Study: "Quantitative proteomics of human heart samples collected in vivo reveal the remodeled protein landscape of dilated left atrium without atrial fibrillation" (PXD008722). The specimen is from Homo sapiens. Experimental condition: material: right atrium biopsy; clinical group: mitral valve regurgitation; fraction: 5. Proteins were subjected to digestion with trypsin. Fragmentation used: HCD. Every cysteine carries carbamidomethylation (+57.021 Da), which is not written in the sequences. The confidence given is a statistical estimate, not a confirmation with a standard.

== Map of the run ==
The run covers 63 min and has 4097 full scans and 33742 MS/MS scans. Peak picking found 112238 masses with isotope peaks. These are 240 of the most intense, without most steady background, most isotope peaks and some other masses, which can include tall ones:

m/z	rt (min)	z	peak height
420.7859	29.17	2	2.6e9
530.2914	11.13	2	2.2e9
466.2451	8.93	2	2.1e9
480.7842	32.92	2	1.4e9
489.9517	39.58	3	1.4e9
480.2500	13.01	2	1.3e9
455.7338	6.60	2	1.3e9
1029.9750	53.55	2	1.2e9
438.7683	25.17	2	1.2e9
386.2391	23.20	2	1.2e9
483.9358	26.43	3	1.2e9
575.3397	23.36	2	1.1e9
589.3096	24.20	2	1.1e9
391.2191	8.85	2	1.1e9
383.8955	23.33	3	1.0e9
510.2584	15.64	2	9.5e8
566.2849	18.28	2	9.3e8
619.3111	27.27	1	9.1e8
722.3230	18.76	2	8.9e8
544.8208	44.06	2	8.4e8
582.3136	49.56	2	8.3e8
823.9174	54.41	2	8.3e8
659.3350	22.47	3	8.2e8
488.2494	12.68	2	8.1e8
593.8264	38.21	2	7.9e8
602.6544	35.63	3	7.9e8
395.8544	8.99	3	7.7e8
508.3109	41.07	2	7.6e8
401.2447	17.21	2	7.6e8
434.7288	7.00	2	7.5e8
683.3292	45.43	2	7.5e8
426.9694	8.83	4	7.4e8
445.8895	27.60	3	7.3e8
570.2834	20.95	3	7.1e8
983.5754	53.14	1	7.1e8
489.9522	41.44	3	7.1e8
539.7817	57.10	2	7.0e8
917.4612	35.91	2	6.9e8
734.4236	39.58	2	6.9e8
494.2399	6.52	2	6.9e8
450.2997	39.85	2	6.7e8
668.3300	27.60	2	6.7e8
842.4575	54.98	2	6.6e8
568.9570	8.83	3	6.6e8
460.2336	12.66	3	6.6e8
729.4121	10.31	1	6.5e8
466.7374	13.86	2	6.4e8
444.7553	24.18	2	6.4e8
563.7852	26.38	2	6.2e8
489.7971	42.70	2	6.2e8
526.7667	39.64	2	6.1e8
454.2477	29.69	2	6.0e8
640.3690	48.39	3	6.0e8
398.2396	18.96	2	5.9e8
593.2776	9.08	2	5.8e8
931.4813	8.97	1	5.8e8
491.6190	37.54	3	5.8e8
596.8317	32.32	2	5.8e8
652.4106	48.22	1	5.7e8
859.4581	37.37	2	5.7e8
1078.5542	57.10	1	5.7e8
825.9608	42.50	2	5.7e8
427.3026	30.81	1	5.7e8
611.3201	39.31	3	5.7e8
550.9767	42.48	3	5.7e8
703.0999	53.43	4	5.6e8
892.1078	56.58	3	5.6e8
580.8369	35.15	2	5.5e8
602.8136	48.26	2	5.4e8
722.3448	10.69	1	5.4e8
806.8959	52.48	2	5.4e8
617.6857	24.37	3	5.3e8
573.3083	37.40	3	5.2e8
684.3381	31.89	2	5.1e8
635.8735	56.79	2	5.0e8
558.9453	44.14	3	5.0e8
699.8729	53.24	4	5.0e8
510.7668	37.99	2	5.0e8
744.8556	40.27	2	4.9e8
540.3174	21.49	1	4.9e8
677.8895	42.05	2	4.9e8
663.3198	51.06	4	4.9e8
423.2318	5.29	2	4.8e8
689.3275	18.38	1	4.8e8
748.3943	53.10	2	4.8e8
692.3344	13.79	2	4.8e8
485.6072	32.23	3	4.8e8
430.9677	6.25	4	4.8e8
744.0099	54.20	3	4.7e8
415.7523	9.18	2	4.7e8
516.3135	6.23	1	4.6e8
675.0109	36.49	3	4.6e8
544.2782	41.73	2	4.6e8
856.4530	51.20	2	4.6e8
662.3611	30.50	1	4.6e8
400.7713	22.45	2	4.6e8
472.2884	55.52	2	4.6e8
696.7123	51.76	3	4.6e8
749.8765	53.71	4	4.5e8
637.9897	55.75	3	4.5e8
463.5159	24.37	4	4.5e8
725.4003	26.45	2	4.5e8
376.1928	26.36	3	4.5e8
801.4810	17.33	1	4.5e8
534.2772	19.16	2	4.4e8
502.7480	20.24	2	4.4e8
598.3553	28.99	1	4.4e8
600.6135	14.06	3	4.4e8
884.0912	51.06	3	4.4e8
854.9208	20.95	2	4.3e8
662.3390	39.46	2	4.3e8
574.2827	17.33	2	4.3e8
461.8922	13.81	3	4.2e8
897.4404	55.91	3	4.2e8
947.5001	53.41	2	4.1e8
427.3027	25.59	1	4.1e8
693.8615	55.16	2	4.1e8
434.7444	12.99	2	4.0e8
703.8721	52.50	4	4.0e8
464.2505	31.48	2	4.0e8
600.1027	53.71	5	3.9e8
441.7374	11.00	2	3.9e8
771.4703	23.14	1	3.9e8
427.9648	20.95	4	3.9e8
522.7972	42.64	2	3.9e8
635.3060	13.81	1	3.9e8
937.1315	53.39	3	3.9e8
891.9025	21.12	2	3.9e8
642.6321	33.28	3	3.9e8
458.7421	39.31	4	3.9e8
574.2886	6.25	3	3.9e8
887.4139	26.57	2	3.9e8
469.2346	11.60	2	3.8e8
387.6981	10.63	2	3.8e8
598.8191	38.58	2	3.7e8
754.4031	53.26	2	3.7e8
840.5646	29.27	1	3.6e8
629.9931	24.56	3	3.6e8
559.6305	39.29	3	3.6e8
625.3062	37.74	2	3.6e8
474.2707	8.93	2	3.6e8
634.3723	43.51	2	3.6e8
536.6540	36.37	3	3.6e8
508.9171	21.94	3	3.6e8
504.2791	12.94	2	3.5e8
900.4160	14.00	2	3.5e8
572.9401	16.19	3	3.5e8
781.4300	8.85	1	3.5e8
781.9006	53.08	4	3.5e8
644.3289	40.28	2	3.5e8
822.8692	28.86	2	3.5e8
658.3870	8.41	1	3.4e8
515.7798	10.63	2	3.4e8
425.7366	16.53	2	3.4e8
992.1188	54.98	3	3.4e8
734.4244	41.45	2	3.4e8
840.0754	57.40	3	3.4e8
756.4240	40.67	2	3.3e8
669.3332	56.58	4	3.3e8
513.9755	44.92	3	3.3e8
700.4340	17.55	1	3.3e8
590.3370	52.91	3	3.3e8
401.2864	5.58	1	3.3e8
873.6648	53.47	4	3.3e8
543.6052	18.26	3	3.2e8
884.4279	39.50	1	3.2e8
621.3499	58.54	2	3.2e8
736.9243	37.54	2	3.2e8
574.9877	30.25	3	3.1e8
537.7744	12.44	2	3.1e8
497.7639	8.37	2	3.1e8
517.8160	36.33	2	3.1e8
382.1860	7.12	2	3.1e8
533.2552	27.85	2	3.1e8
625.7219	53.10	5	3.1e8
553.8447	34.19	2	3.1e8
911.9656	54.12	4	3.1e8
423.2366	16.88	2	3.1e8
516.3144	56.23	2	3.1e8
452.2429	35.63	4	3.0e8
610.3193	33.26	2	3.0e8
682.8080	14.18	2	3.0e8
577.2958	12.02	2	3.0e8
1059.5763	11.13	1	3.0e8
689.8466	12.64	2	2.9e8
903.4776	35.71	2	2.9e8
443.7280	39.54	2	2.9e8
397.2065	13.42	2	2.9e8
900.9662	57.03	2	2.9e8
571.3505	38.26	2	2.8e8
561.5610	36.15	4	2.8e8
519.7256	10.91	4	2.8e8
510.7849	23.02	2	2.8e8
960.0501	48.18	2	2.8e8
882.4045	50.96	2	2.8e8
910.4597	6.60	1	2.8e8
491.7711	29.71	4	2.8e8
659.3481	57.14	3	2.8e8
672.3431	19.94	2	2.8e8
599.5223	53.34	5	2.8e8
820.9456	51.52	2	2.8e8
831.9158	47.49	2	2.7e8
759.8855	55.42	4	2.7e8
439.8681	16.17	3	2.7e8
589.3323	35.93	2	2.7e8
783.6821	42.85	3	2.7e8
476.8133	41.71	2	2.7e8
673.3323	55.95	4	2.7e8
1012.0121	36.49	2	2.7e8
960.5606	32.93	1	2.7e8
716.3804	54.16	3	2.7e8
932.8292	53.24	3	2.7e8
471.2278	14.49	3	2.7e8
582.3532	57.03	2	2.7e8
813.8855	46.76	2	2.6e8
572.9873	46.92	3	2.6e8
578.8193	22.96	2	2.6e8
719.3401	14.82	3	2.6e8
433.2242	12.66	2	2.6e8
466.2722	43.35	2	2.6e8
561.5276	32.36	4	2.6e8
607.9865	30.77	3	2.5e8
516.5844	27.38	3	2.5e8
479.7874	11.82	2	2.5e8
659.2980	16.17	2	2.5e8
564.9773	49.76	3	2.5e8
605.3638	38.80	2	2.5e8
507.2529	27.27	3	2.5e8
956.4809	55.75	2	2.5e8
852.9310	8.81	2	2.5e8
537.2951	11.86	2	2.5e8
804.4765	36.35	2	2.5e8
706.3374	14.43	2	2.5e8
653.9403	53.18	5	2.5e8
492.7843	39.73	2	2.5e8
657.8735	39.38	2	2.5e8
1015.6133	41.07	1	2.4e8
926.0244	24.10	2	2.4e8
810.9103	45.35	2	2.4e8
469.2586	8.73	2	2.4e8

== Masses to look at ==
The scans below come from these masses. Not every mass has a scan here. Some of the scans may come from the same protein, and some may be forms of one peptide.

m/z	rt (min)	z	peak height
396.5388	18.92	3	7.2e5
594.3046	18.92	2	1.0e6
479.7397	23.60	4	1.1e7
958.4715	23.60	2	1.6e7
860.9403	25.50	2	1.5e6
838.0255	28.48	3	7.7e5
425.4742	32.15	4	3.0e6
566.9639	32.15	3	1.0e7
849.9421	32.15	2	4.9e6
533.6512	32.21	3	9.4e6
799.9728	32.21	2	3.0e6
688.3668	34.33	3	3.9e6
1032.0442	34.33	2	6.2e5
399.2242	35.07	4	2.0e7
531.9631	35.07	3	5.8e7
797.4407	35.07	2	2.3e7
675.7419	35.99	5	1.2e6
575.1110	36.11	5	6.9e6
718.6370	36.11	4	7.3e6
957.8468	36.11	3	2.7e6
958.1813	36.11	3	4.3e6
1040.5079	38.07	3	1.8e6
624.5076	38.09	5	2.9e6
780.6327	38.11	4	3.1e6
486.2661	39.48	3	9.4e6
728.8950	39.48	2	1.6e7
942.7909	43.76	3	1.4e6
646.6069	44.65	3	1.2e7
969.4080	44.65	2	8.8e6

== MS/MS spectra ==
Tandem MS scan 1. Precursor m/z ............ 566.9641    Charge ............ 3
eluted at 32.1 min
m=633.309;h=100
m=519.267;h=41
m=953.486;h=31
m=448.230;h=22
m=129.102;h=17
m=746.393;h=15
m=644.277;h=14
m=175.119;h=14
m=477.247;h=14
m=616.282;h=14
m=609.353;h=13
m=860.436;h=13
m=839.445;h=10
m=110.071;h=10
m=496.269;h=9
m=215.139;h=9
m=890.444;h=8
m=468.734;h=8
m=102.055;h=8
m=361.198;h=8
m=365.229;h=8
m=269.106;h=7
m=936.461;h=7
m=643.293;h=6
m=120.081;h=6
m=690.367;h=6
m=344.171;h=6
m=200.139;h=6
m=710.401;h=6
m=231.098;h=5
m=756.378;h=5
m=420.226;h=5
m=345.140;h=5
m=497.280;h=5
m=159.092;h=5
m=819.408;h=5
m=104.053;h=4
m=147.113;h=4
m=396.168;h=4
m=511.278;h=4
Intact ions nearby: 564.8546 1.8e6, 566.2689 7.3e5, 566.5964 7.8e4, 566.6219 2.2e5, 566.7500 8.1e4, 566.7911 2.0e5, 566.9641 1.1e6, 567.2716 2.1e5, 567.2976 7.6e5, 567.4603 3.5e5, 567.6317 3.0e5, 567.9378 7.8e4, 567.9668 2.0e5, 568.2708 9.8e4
Assigned peaks: 175.119 (y1 +R), 361.198 (y2 +W), 448.230 (y3 +S), 519.267 (y4 +A), 633.309 (y5 +N), 746.393 (y6 +I), 860.436 (y7 +N), 365.229 (b3 +KVH), 496.269 (b4 +M), 609.353 (b5 +I), 710.401 (b6 +T), 839.445 (b7 +E), 420.226 (b7^2), 953.486 (b8 +N), 477.247 (b8^2), 344.171 (y2-NH3), 616.282 (y5-NH3), 936.461 (b8-NH3), 468.734 (b8-NH3^2), 215.139 (int. IT), 231.098 (int. TE), 269.106 (int. HM), 345.140 (int. TEN), 102.055 (immonium E), 104.053 (immonium M), 110.071 (immonium H), 159.092 (immonium W)
Candidate: KVHMITENINASWR
How sure: 0.99

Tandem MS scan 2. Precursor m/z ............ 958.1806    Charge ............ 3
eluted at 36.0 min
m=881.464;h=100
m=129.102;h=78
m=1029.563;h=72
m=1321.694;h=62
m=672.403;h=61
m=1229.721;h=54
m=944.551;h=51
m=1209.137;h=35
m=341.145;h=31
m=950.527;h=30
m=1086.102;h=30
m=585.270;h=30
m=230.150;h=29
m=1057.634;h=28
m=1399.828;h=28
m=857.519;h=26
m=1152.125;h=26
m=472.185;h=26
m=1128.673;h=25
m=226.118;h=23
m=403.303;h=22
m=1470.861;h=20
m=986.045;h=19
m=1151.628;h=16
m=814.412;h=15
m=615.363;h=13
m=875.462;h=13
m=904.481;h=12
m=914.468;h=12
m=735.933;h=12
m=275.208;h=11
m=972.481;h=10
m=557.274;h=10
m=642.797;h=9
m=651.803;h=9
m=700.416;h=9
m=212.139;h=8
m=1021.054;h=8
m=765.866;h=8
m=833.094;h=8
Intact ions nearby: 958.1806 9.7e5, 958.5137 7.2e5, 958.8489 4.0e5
Assigned peaks: 275.208 (y2 +KK), 403.303 (y3 +K), 672.403 (y6 +PGD), 857.519 (y8 +GK), 944.551 (y9 +S), 1057.634 (y10 +I), 1128.673 (y11 +A), 1229.721 (y12 +T), 615.363 (y12^2), 1399.828 (y14 +GI), 700.416 (y14^2), 1470.861 (y15 +A), 735.933 (y15^2), 950.527 (y20^2), 986.045 (y21^2 +A), 1029.563 (y22^2 +S), 1086.102 (y23^2 +I), 1151.628 (y24^2 +M), 1209.137 (y25^2 +D), 1321.694 (y27^2 +PQ), 881.464 (y27^3), 230.150 (b2 +TK), 814.412 (b7), 972.481 (b9 +SA), 651.803 (b13^2), 129.102 (y1-H2O), 1021.054 (y22-NH3^2), 212.139 (b2-H2O), 642.797 (b13-H2O^2), 226.118 (int. PQ), 341.145 (int. PQD), 472.185 (int. PQDM), 585.270 (int. PQDMI), 1152.125 (y24^2 iso1)
Candidate: TKPQDMISAGGESVAGITAISGKPGDKKK isolated at M+1
How sure: 0.99

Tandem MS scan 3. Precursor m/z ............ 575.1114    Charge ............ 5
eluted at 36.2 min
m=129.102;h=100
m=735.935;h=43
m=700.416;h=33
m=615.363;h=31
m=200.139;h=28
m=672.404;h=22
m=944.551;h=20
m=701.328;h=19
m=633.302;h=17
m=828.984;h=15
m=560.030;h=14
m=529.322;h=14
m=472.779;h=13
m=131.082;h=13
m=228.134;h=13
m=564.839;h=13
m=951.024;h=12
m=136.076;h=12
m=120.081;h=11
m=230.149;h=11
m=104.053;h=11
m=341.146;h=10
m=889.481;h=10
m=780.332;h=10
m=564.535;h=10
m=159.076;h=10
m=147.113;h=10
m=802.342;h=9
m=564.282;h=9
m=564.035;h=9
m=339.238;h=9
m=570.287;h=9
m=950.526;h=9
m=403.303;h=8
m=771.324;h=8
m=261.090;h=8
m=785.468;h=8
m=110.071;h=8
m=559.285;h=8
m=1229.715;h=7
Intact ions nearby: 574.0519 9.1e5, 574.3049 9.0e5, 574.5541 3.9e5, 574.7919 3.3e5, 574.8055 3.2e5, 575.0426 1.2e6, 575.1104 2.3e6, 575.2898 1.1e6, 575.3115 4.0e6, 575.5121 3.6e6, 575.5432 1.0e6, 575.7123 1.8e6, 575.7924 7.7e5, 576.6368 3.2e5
Assigned peaks: 147.113 (y1 +K), 403.303 (y3 +KK), 672.404 (y6 +PGD), 944.551 (y9 +SGK), 472.779 (y9^2), 529.322 (y10^2 +I), 564.839 (y11^2 +A), 1229.715 (y12 +T), 615.363 (y12^2), 700.416 (y14^2 +GI), 735.935 (y15^2 +A), 785.468 (y16^2 +V), 828.984 (y17^2 +S), 950.526 (y20^2 +GGE), 230.149 (b2 +TK), 228.134 (b4^2 +PQ), 570.287 (b5 +D), 701.328 (b6 +M), 129.102 (y1-H2O), 131.082 (int. SA-CO), 159.076 (int. SA), 341.146 (int. PQD), 104.053 (immonium M), 951.024 (y20^2 iso1)
Candidate: TKPQDMISAGGESVAGITAISGKPGDKKK
How sure: 0.99

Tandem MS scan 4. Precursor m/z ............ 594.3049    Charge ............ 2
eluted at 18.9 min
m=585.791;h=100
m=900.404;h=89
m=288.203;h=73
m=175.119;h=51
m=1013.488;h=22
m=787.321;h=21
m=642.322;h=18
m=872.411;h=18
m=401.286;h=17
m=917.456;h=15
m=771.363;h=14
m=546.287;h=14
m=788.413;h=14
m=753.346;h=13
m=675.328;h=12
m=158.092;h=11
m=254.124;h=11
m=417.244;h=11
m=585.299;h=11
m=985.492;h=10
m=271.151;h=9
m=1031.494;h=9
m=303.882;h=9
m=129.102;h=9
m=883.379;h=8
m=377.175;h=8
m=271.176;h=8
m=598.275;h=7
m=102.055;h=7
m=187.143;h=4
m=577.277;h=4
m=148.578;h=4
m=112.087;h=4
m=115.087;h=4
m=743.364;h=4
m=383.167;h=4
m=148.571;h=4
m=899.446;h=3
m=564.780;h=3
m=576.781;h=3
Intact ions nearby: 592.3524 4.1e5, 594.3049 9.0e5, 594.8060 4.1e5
Assigned peaks: 175.119 (y1 +R), 288.203 (y2 +L), 417.244 (y3 +E), 546.287 (y4 +E), 675.328 (y5 +E), 788.413 (y6 +L), 917.456 (y7 +E), 271.151 (b2 +NR), 642.322 (b5 +ELE), 771.363 (b6 +E), 900.404 (b7 +E), 1013.488 (b8 +L), 158.092 (y1-NH3), 271.176 (y2-NH3), 899.446 (y7-H2O), 254.124 (b2-NH3), 383.167 (b3-NH3), 753.346 (b6-H2O), 377.175 (b6-H2O^2), 883.379 (b7-NH3), 743.364 (a6), 872.411 (a7), 985.492 (a8), 585.299 (p-H2O^2), 585.791 (p-NH3^2), 102.055 (immonium E), 112.087 (immonium R-NH3)
Candidate: NRELEEELR
How sure: 0.99

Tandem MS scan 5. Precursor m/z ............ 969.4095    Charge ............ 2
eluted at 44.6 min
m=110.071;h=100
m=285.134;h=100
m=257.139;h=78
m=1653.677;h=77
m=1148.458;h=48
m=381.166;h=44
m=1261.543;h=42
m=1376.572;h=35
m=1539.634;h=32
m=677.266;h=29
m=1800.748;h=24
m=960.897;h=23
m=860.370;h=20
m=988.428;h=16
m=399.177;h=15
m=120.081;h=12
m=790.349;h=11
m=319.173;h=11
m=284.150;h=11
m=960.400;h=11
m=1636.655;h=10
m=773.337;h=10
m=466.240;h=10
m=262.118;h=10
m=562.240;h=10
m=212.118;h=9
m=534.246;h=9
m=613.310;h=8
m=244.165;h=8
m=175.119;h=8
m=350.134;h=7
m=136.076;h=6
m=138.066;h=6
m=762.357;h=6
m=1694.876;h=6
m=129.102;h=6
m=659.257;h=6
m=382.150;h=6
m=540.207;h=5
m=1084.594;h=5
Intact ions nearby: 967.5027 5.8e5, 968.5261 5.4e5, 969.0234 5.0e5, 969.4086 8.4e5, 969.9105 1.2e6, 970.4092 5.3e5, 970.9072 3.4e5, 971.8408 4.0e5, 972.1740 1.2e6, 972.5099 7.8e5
Assigned peaks: 175.119 (y1 +R), 319.173 (y3 +SG), 466.240 (y4 +F), 613.310 (y5 +F), 773.337 (y6 +C), 860.370 (y7 +S), 988.428 (y8 +Q), 1148.458 (y9 +C), 1261.543 (y10 +I), 1376.572 (y11 +D), 1539.634 (y12 +Y), 1653.677 (y13 +N), 1800.748 (y14 +F), 285.134 (b2 +HF), 399.177 (b3 +N), 562.240 (b4 +Y), 677.266 (b5 +D), 790.349 (b6 +I), 1636.655 (y13-NH3), 381.166 (b3-H2O), 382.150 (b3-NH3), 659.257 (b5-H2O), 257.139 (a2), 534.246 (a4), 762.357 (a6), 960.400 (p-H2O^2), 960.897 (p-NH3^2), 262.118 (int. FN), 540.207 (int. FNYD), 110.071 (immonium H), 120.081 (immonium F), 136.076 (immonium Y)
Candidate: HFNYDICQSCFFSGR
How sure: 0.99

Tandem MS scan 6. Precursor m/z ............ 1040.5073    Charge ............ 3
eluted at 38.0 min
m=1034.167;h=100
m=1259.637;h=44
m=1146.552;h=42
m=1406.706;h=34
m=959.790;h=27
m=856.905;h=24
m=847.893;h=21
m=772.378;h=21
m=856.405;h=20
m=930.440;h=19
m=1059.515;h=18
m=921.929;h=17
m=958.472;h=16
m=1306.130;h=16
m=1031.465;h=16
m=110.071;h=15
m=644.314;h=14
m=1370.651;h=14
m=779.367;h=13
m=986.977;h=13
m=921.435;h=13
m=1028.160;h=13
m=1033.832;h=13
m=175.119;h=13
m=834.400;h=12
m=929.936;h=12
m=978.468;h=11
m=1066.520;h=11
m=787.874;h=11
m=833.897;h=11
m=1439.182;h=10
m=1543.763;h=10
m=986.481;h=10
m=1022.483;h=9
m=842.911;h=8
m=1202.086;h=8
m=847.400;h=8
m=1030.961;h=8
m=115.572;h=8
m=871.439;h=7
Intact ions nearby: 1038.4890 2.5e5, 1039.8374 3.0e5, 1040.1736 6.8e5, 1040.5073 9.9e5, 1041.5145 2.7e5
Assigned peaks: 175.119 (y1 +R), 644.314 (y5), 772.378 (y6 +Q), 871.439 (y7 +V), 958.472 (y8 +S), 1059.515 (y9 +T), 1146.552 (y10 +S), 1259.637 (y11 +L), 1406.706 (y12 +F), 1543.763 (y13 +H), 787.874 (b14^2), 856.405 (b15^2 +H), 929.936 (b16^2 +F), 986.481 (b17^2 +L), 779.367 (b14-NH3^2), 847.400 (b15-H2O^2), 847.893 (b15-NH3^2), 1306.130 (b24-NH3^2), 1033.832 (p-H2O^3), 1034.167 (p-NH3^3), 110.071 (immonium H), 856.905 (b15^2 iso1), 930.440 (b16^2 iso1), 986.977 (b17^2 iso1)
Candidate: QLHEAHRDFGPASQHFLSTSVQGPWER isolated at M+2
How sure: 0.85
Runners-up: none of these (prob. 0.15)

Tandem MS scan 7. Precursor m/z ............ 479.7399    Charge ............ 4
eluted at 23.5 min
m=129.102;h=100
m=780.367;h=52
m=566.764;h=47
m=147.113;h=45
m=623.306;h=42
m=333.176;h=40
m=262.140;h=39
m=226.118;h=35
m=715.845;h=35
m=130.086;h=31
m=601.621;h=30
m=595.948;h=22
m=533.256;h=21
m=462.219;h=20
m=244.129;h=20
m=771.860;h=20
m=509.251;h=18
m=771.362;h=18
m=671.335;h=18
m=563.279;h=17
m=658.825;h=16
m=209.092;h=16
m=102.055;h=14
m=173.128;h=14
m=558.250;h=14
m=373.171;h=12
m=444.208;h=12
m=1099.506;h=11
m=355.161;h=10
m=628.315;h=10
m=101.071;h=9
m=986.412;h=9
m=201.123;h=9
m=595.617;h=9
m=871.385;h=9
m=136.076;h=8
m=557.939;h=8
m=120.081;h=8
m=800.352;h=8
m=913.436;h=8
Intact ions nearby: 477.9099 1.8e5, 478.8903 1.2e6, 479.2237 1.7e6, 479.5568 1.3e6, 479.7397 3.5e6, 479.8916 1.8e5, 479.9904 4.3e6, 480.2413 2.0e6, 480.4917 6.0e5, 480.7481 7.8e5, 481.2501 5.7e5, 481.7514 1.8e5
Assigned peaks: 147.113 (y1 +K), 262.140 (y2 +D), 333.176 (y3 +A), 462.219 (y4 +E), 533.256 (y5 +A), 509.251 (y9^2), 566.764 (y10^2 +D), 623.306 (y11^2 +I), 658.825 (y12^2 +A), 715.845 (y13^2 +N), 780.367 (y14^2 +E), 563.279 (y15^3 +K), 601.621 (y16^3 +D), 671.335 (b6), 628.315 (b11^2), 129.102 (y1-H2O), 130.086 (y1-NH3), 244.129 (y2-H2O), 444.208 (y4-H2O), 558.250 (y10-NH3^2), 771.362 (y14-H2O^2), 771.860 (y14-NH3^2), 201.123 (a2), 355.161 (int. DKE-H2O), 373.171 (int. DKE), 101.071 (immonium Q), 102.055 (immonium E)
Candidate: LDKENAIDRAEQAEADK
How sure: 0.50
Runners-up: LDKENALDRAEQAEADK (prob. 0.50)

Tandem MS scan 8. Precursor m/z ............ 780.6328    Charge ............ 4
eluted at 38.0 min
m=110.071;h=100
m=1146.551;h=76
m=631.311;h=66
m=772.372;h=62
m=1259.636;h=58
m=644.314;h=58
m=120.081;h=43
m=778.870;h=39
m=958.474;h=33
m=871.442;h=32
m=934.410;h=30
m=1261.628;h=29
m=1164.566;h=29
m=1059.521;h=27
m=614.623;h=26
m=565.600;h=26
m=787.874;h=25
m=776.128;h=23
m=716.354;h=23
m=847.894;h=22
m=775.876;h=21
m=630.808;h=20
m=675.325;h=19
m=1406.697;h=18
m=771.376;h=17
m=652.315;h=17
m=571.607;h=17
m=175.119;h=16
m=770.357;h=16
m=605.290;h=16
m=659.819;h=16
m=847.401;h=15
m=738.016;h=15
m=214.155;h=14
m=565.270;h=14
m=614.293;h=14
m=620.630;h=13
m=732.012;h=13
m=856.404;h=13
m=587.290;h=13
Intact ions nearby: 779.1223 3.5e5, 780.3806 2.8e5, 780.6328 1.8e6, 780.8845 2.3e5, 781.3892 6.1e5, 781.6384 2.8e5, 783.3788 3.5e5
Assigned peaks: 175.119 (y1 +R), 587.290 (y4 +PWE), 644.314 (y5 +G), 772.372 (y6 +Q), 871.442 (y7 +V), 958.474 (y8 +S), 1059.521 (y9 +T), 1146.551 (y10 +S), 1259.636 (y11 +L), 1406.697 (y12 +F), 787.874 (b14^2), 856.404 (b15^2 +H), 565.270 (y10-NH3^2), 778.870 (b14-H2O^2), 847.401 (b15-H2O^2), 847.894 (b15-NH3^2), 1164.566 (b21-H2O^2), 214.155 (a2), 775.876 (p-NH3^4), 110.071 (immonium H), 120.081 (immonium F), 776.128 (p-NH3^4 iso1)
Candidate: QLHEAHRDFGPASQHFLSTSVQGPWER isolated at M+2
How sure: 0.90

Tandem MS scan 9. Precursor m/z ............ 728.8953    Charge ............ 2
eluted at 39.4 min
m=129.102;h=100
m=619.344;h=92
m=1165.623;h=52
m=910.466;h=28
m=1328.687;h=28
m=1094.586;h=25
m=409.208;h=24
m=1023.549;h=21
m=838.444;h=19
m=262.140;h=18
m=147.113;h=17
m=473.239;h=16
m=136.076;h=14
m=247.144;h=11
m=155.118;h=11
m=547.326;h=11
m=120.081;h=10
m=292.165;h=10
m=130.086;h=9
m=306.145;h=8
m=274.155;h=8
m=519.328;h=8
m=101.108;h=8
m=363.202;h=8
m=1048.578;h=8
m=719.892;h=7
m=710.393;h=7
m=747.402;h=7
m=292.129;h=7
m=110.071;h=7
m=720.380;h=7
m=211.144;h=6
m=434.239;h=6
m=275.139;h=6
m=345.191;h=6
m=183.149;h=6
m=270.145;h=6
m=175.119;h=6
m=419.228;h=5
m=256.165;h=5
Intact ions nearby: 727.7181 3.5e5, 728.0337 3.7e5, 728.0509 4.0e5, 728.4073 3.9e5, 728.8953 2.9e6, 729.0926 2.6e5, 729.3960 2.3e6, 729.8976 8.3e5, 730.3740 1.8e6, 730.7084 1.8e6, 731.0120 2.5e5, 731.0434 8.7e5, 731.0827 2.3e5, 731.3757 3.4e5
Assigned peaks: 147.113 (y1 +K), 262.140 (y2 +D), 409.208 (y3 +F), 619.344 (y5 +PL), 747.402 (y6 +Q), 910.466 (y7 +Y), 1023.549 (y8 +L), 1094.586 (y9 +A), 1165.623 (y10 +A), 1328.687 (y11 +Y), 292.165 (b2 +KY), 363.202 (b3 +A), 434.239 (b4 +A), 547.326 (b5 +L), 710.393 (b6 +Y), 838.444 (b7 +Q), 1048.578 (b9 +PL), 129.102 (y1-H2O), 130.086 (y1-NH3), 274.155 (b2-H2O), 275.139 (b2-NH3), 345.191 (b3-H2O), 101.108 (a1), 519.328 (a5), 719.892 (p-H2O^2), 720.380 (p-NH3^2), 183.149 (int. PL-CO), 211.144 (int. PL), 256.165 (int. AAL), 292.129 (int. YQ), 306.145 (int. YAA), 419.228 (int. YAAL), 473.239 (int. PLFD), 120.081 (immonium F), 136.076 (immonium Y)
Candidate: KYAALYQPLFDK
How sure: 0.99

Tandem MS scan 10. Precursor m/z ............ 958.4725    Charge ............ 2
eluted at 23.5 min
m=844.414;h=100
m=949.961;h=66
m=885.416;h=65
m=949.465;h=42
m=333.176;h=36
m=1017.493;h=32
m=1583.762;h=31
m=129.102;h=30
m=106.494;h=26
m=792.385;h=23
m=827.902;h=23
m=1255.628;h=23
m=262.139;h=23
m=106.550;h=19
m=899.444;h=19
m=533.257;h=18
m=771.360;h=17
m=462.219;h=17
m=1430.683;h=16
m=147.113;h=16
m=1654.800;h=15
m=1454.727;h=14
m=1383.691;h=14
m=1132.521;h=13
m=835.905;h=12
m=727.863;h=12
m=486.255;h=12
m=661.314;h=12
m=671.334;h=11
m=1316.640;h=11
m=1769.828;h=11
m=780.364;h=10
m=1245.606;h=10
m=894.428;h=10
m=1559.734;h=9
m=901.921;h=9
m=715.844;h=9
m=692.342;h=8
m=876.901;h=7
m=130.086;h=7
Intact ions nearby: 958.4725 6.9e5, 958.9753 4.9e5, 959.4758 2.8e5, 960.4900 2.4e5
Assigned peaks: 147.113 (y1 +K), 262.139 (y2 +D), 333.176 (y3 +A), 462.219 (y4 +E), 533.257 (y5 +A), 661.314 (y6 +Q), 1017.493 (y9 +RAE), 1132.521 (y10 +D), 1245.606 (y11 +I), 1316.640 (y12 +A), 1430.683 (y13 +N), 715.844 (y13^2), 1559.734 (y14 +E), 780.364 (y14^2), 844.414 (y15^2 +K), 901.921 (y16^2 +D), 486.255 (b4), 671.334 (b6 +NA), 899.444 (b8 +ID), 1255.628 (b11 +RAE), 1383.691 (b12 +Q), 692.342 (b12^2), 1454.727 (b13 +A), 727.863 (b13^2), 1583.762 (b14 +E), 792.385 (b14^2), 1654.800 (b15 +A), 827.902 (b15^2), 1769.828 (b16 +D), 885.416 (b16^2), 129.102 (y1-H2O), 130.086 (y1-NH3), 771.360 (y14-H2O^2), 835.905 (y15-NH3^2), 876.901 (b16-NH3^2), 949.465 (p-H2O^2), 949.961 (p-NH3^2)
Candidate: LDKENAIDRAEQAEADK
How sure: 0.50
Runners-up: LDKENALDRAEQAEADK (prob. 0.50)

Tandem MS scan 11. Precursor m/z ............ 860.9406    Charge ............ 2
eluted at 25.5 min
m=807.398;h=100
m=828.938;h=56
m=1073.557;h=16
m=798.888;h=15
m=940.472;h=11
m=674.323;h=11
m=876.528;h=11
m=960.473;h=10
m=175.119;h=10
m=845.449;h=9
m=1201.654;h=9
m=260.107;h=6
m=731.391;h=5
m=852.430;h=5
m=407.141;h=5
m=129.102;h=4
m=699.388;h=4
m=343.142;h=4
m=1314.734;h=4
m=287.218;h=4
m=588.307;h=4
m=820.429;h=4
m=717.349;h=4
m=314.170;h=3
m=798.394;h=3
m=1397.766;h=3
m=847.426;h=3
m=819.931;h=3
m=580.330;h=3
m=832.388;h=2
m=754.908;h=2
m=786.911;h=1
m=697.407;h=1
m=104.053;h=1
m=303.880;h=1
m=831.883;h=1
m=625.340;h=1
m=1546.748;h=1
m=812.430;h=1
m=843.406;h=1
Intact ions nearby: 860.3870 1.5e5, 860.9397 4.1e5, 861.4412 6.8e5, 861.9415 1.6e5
Assigned peaks: 175.119 (y1 +R), 588.307 (y5), 717.349 (y6 +E), 845.449 (y7 +K), 960.473 (y8 +D), 1073.557 (y9 +L), 1201.654 (y10 +K), 1314.734 (y11 +L), 731.391 (y12^2 +M[Oxidation]), 260.107 (b2 +MQ), 407.141 (b3 +M[Oxidation]), 1546.748 (b13), 1397.766 (y12-CH4SO), 699.388 (y12-CH4SO^2), 786.911 (y13-NH3^2), 343.142 (b3-CH4SO), 697.407 (b6-CH4SO), 812.430 (b7-CH4SO), 828.938 (p-CH4SO^2), 852.430 (p-NH3^2), 104.053 (immonium M)
Candidate: MQM[Oxidation]LKLDKENAIDR
How sure: 0.50
Runners-up: MQM[Oxidation]LKLDKENALDR (prob. 0.50)

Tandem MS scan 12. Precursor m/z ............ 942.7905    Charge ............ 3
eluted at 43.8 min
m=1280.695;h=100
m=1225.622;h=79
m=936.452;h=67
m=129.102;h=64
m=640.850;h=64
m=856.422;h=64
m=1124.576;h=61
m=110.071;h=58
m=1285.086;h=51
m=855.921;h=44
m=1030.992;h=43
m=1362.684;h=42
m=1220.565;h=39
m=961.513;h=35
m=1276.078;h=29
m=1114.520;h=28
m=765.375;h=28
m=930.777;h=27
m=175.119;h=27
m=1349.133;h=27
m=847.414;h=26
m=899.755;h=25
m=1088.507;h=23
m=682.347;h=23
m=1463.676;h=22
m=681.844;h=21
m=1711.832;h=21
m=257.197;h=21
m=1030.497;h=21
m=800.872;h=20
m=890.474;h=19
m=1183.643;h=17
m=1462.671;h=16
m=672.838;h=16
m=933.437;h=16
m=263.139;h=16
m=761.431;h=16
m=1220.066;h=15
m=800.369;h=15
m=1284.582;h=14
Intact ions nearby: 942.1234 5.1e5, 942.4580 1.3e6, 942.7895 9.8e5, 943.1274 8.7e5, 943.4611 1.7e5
Assigned peaks: 175.119 (y1 +R), 761.431 (y6), 890.474 (y7 +E), 961.513 (y8 +A), 1124.576 (y9 +Y), 1225.622 (y10 +T), 1362.684 (y11 +H), 681.844 (y11^2), 855.921 (y14^2 +PNH), 1030.497 (y16^2 +WY), 1220.066 (y19^2 +TYD), 1284.582 (y20^2 +E), 257.197 (b2 +KK), 129.102 (b2^2), 765.375 (b6), 1114.520 (b8 +WY), 1462.671 (b11 +PNH), 800.369 (b12^2 +H), 672.838 (y11-H2O^2), 847.414 (y14-NH3^2), 1276.078 (y20-NH3^2), 933.437 (b7-H2O), 936.452 (p-NH3^3), 110.071 (immonium H), 682.347 (y11^2 iso1), 800.872 (b12^2 iso1), 856.422 (y14^2 iso1), 1030.992 (y16^2 iso1), 1220.565 (y19^2 iso1), 1285.086 (y20^2 iso1), 1463.676 (b11 iso1)
Candidate: KKETYDWYPNHHTYAELMQTLR isolated at M+2
How sure: 0.99

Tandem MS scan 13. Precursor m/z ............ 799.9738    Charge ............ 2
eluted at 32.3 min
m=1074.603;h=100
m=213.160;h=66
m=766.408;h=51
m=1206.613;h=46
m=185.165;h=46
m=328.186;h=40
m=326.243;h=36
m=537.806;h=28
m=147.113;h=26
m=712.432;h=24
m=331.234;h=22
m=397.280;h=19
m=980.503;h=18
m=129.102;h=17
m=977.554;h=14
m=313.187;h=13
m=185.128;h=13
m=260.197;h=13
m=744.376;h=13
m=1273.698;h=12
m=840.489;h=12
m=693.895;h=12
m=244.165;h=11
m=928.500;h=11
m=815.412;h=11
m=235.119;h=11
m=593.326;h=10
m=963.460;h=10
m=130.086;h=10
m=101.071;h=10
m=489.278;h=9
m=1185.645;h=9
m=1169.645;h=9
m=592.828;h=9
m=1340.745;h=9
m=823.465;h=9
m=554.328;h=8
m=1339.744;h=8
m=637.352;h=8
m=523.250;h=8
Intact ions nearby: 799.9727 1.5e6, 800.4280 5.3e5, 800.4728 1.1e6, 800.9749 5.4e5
Assigned peaks: 147.113 (y1 +K), 260.197 (y2 +L), 331.234 (y3 +A), 712.432 (y8), 840.489 (y9 +Q), 977.554 (y10 +H), 489.278 (y10^2), 1074.603 (y11 +P), 537.806 (y11^2), 1273.698 (y13 +AQ), 637.352 (y13^2), 693.895 (y14^2 +L), 213.160 (b2 +VL), 326.243 (b3 +L), 397.280 (b4 +A), 1169.645 (b12), 1339.744 (b14 +VA), 129.102 (y1-H2O), 130.086 (y1-NH3), 823.465 (y9-NH3), 1185.645 (y12-NH3), 593.326 (y12-NH3^2), 185.165 (a2), 185.128 (int. LA), 235.119 (int. PH), 313.187 (int. LAQ), 101.071 (immonium Q), 1340.745 (b14 iso1)
Candidate: VLLAQPHQGGPAVALK
How sure: 0.99

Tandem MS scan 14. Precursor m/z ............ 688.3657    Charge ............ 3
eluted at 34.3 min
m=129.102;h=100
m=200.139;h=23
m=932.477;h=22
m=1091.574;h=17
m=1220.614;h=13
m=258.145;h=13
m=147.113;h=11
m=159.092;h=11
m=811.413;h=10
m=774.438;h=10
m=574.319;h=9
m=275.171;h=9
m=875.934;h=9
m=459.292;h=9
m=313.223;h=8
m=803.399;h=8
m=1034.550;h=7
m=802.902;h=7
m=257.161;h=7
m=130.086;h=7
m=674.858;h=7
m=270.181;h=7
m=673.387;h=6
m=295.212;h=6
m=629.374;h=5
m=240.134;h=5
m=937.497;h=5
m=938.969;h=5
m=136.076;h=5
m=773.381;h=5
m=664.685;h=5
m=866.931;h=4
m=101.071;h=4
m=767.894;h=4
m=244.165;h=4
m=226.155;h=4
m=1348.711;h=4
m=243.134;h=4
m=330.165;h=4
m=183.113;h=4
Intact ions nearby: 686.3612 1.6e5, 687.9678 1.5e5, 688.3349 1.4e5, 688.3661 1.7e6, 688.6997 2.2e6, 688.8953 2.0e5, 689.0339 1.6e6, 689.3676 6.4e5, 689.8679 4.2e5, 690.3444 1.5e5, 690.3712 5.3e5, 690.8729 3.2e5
Assigned peaks: 147.113 (y1 +K), 275.171 (y2 +Q), 459.292 (y4 +AI), 574.319 (y5 +D), 673.387 (y6 +V), 774.438 (y7 +T), 937.497 (y8 +Y), 1034.550 (y9 +P), 1091.574 (y10 +G), 1220.614 (y11 +E), 1348.711 (y12 +K), 674.858 (y12^2), 767.894 (y13^2 +W), 811.413 (y14^2 +S), 875.934 (y15^2 +E), 932.477 (y16^2 +L), 664.685 (y17^3 +K), 200.139 (b2 +AK), 313.223 (b3 +L), 802.902 (b14^2), 129.102 (y1-H2O), 130.086 (y1-NH3), 257.161 (y2-H2O), 258.145 (y2-NH3), 866.931 (y15-H2O^2), 183.113 (b2-NH3), 295.212 (b3-H2O), 243.134 (int. LE), 330.165 (int. LES), 101.071 (immonium Q), 136.076 (immonium Y), 159.092 (immonium W), 803.399 (b14^2 iso1)
Candidate: AKLESWKEGPYTVDAIQK
How sure: 0.99

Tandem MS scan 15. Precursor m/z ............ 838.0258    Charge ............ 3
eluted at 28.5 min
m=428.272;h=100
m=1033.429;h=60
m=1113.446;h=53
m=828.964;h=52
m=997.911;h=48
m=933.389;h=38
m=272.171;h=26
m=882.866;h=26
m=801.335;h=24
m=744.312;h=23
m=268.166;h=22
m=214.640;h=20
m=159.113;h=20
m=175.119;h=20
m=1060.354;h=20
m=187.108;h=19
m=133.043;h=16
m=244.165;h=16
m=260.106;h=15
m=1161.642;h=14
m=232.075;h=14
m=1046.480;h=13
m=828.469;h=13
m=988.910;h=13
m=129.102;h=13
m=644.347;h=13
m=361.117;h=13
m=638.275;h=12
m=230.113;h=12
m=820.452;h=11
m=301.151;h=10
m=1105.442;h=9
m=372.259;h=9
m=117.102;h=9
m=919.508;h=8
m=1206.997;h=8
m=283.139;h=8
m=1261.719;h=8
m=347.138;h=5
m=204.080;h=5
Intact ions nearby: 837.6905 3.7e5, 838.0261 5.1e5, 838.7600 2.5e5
Assigned peaks: none
Candidate: no peptide assigned

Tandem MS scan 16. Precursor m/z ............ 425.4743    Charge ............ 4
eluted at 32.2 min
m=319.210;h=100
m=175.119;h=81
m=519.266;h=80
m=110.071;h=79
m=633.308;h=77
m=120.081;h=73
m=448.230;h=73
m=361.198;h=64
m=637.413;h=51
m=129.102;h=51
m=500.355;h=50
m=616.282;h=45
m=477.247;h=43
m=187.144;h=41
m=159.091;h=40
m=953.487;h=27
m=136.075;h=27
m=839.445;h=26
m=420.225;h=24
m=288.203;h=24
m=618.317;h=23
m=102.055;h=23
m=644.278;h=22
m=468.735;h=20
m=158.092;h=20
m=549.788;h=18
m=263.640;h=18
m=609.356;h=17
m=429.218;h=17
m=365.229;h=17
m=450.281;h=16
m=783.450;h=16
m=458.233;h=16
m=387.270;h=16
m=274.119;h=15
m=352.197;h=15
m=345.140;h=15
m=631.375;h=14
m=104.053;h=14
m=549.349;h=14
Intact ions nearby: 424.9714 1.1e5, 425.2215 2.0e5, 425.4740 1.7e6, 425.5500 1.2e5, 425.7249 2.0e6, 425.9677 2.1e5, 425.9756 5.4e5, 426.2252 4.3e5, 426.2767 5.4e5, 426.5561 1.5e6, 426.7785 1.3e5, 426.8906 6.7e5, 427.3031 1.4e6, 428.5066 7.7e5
The same neutral mass as scan 1, at another charge and at about the same time. Shared peaks include that scan's b7^2, b8, b8^2, y1, y2, y3, y4 and y5.
Assigned peaks: 175.119 (y1 +R), 361.198 (y2 +W), 448.230 (y3 +S), 519.266 (y4 +A), 633.308 (y5 +N), 365.229 (b3 +KVH), 609.356 (b5 +MI), 839.445 (b7 +TE), 420.225 (b7^2), 953.487 (b8 +N), 477.247 (b8^2), 158.092 (y1-NH3), 616.282 (y5-NH3), 468.735 (b8-NH3^2), 274.119 (int. SW), 345.140 (int. TEN), 102.055 (immonium E), 104.053 (immonium M), 110.071 (immonium H), 159.091 (immonium W)
Candidate: KVHMITENINASWR
How sure: 0.99

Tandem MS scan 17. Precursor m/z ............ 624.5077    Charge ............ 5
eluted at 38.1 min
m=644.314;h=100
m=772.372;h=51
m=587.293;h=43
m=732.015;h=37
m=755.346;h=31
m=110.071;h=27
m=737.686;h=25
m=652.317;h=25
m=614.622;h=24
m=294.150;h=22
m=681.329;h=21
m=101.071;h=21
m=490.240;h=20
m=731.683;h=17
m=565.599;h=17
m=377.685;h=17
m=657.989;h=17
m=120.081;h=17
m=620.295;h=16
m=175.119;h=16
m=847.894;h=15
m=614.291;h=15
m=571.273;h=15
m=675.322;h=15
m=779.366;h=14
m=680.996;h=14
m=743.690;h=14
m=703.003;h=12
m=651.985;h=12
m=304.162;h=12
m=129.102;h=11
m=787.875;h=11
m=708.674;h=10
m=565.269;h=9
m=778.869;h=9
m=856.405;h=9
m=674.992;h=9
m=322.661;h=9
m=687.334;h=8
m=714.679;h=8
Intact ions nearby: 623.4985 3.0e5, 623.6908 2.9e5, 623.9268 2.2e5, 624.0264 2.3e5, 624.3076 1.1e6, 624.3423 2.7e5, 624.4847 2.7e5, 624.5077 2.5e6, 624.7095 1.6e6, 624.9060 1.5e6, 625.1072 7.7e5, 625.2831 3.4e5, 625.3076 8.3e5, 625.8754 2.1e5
Assigned peaks: 175.119 (y1 +R), 304.162 (y2 +E), 490.240 (y3 +W), 587.293 (y4 +P), 294.150 (y4^2), 644.314 (y5 +G), 322.661 (y5^2), 772.372 (y6 +Q), 787.875 (b14^2), 856.405 (b15^2 +H), 571.273 (b15^3), 620.295 (b16^3 +F), 657.989 (b17^3 +L), 755.346 (y6-NH3), 377.685 (y6-H2O^2), 565.269 (y10-NH3^2), 778.869 (b14-H2O^2), 779.366 (b14-NH3^2), 847.894 (b15-NH3^2), 101.071 (a1), 110.071 (immonium H), 120.081 (immonium F)
Candidate: QLHEAHRDFGPASQHFLSTSVQGPWER isolated at M+1
How sure: 0.90

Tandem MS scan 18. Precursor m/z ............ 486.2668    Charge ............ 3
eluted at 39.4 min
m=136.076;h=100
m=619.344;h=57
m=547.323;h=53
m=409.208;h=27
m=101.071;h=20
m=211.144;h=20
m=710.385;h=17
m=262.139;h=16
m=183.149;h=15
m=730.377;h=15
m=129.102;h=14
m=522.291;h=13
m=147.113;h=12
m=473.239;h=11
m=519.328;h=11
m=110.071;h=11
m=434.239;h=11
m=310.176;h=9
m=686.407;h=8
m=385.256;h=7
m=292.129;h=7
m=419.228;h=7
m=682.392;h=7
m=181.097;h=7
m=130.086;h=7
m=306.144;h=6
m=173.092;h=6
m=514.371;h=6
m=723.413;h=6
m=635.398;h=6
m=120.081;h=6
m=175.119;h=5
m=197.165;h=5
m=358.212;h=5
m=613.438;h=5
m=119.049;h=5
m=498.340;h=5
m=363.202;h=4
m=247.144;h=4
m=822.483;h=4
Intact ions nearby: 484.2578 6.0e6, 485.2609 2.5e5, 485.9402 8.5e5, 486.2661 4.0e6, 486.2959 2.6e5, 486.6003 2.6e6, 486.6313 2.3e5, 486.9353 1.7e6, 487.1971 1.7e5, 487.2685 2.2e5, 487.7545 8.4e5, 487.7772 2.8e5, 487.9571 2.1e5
Same neutral mass as scan 9, in a different charge state and at about the same time. Shared peaks include that scan's b3, b4, b5, b6, y1, y2, y3 and y5.
Assigned peaks: 147.113 (y1 +K), 262.139 (y2 +D), 409.208 (y3 +F), 522.291 (y4 +L), 619.344 (y5 +P), 310.176 (y5^2), 363.202 (b3 +KYA), 434.239 (b4 +A), 547.323 (b5 +L), 710.385 (b6 +Y), 129.102 (y1-H2O), 130.086 (y1-NH3), 730.377 (y6-NH3), 519.328 (a5), 682.392 (a6), 183.149 (int. PL-CO), 211.144 (int. PL), 292.129 (int. YQ), 306.144 (int. YAA), 358.212 (int. PLF), 419.228 (int. YAAL), 473.239 (int. PLFD), 101.071 (immonium Q), 120.081 (immonium F), 136.076 (immonium Y)
Candidate: KYAALYQPLFDK
How sure: 0.99

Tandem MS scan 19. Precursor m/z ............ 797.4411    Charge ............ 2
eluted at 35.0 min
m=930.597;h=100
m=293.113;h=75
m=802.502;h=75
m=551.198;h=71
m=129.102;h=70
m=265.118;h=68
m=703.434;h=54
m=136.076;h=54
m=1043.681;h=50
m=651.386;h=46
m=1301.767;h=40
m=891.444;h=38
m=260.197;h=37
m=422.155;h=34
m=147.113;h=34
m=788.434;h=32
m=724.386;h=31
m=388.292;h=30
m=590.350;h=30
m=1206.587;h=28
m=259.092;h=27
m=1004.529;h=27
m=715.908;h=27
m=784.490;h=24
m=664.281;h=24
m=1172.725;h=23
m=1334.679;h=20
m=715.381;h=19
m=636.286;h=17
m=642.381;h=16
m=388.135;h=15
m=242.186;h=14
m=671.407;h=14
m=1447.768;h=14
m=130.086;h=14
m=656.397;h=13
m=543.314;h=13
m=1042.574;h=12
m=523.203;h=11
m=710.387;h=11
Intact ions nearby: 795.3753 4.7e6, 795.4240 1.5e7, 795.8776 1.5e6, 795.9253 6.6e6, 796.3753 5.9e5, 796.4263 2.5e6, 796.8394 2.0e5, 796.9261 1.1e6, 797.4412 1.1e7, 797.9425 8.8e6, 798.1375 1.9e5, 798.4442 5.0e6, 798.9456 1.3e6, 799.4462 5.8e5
Assigned peaks: 147.113 (y1 +K), 260.197 (y2 +L), 388.292 (y3 +K), 590.350 (y5 +SD), 703.434 (y6 +L), 802.502 (y7 +V), 930.597 (y8 +K), 1043.681 (y9 +I), 1172.725 (y10 +E), 1301.767 (y11 +E), 651.386 (y11^2), 715.908 (y12^2 +E), 293.113 (b2 +YE), 422.155 (b3 +E), 551.198 (b4 +E), 664.281 (b5 +I), 891.444 (b7 +KV), 1004.529 (b8 +L), 1206.587 (b10 +SD), 1334.679 (b11 +K), 1447.768 (b12 +L), 724.386 (b12^2), 129.102 (y1-H2O), 130.086 (y1-NH3), 242.186 (y2-H2O), 784.490 (y7-H2O), 642.381 (y11-H2O^2), 715.381 (b12-H2O^2), 265.118 (a2), 523.203 (a4), 636.286 (a5), 788.434 (p-H2O^2), 259.092 (int. EE), 388.135 (int. EEE), 136.076 (immonium Y)
Candidate: YEEEIKVLSDKLK
How sure: 0.99

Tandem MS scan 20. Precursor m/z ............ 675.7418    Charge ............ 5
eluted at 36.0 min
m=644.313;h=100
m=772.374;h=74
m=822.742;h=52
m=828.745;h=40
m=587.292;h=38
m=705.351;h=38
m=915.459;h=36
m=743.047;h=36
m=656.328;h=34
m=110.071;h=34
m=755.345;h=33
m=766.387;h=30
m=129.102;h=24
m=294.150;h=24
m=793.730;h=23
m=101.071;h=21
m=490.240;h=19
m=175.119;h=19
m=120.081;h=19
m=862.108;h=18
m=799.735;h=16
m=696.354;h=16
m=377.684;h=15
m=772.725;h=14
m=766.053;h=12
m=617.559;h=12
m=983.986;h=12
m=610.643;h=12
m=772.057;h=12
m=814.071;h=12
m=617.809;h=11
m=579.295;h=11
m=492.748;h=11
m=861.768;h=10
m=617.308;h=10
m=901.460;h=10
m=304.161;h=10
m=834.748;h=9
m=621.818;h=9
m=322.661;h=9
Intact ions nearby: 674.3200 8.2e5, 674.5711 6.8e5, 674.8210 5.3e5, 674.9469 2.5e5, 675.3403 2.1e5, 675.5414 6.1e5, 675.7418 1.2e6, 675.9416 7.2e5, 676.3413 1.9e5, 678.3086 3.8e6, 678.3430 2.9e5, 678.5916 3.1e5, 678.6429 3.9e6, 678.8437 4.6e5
Assigned peaks: 175.119 (y1 +R), 304.161 (y2 +E), 490.240 (y3 +W), 587.292 (y4 +P), 294.150 (y4^2), 644.313 (y5 +G), 322.661 (y5^2), 772.374 (y6 +Q), 621.818 (b10^2), 915.459 (b16^2), 610.643 (b16^3), 983.986 (b17^2 +H), 656.328 (b17^3), 705.351 (b18^3 +F), 743.047 (b19^3 +L), 772.057 (b20^3 +S), 834.748 (b22^3 +TS), 755.345 (y6-NH3), 377.684 (y6-H2O^2), 120.081 (b2-NH3^2), 101.071 (immonium Q), 110.071 (immonium H)
Candidate: VRQLHEAHRDFGPASQHFLSTSVQGPWER isolated at M+2
How sure: 0.90

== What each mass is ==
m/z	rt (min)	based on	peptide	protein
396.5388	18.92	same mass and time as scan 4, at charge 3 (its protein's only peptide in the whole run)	NRELEEELR	SPAG9 (rests on one peptide)
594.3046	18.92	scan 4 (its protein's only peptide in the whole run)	NRELEEELR	SPAG9 (rests on one peptide)
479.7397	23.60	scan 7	LDKENAIDRAEQAEADK (I or L uncertain)	TPM1 (or a close relative)
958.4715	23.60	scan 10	LDKENAIDRAEQAEADK (I or L uncertain)	TPM1 (or a close relative)
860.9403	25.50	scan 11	MQM[Oxidation]LKLDKENAIDR (I or L uncertain)	TPM1 (or a close relative)
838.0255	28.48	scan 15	unassigned	-
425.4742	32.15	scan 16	KVHMITENINASWR	DMD
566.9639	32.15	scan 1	KVHMITENINASWR	DMD
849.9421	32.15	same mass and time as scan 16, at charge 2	KVHMITENINASWR	DMD
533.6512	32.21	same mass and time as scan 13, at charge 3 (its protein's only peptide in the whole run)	VLLAQPHQGGPAVALK	SBK3 (rests on one peptide)
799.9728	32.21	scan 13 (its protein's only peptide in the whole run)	VLLAQPHQGGPAVALK	SBK3 (rests on one peptide)
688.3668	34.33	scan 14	AKLESWKEGPYTVDAIQK	DMD
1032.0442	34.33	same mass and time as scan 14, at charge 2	AKLESWKEGPYTVDAIQK	DMD
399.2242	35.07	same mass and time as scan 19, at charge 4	YEEEIKVLSDKLK	TPM1
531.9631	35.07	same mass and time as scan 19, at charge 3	YEEEIKVLSDKLK	TPM1
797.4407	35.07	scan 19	YEEEIKVLSDKLK	TPM1
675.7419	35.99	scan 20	VRQLHEAHRDFGPASQHFLSTSVQGPWER isolated at M+2	DMD
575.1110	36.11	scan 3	TKPQDMISAGGESVAGITAISGKPGDKKK	CAST
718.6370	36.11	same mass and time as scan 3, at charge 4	TKPQDMISAGGESVAGITAISGKPGDKKK	CAST
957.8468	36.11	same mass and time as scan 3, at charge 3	TKPQDMISAGGESVAGITAISGKPGDKKK	CAST
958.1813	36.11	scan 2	TKPQDMISAGGESVAGITAISGKPGDKKK isolated at M+1	CAST
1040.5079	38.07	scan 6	QLHEAHRDFGPASQHFLSTSVQGPWER isolated at M+2	DMD
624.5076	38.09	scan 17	QLHEAHRDFGPASQHFLSTSVQGPWER isolated at M+1	DMD
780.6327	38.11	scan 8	QLHEAHRDFGPASQHFLSTSVQGPWER isolated at M+2	DMD
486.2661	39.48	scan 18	KYAALYQPLFDK	NAP1L4
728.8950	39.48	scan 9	KYAALYQPLFDK	NAP1L4
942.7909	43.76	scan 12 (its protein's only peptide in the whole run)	KKETYDWYPNHHTYAELMQTLR isolated at M+2	MRPS33 (rests on one peptide)
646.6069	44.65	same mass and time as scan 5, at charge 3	HFNYDICQSCFFSGR	DMD
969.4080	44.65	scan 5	HFNYDICQSCFFSGR	DMD

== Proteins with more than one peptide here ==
- Scans 1, 5, 6, 8, 14, 16, 17 and 20: 5 peptides of Dystrophin (DMD, P11532). These scans cover residues 2601-2618, 2658-2671, 3035-3063 and 3331-3345 of its 3685 residues.
- Scans 7, 10, 11 and 19: 3 peptides of Tropomyosin alpha-1 chain (TPM1, P09493). These scans cover residues 8-29 and 221-233 of its 284 residues. 2 of the peptides could also come from a close relative.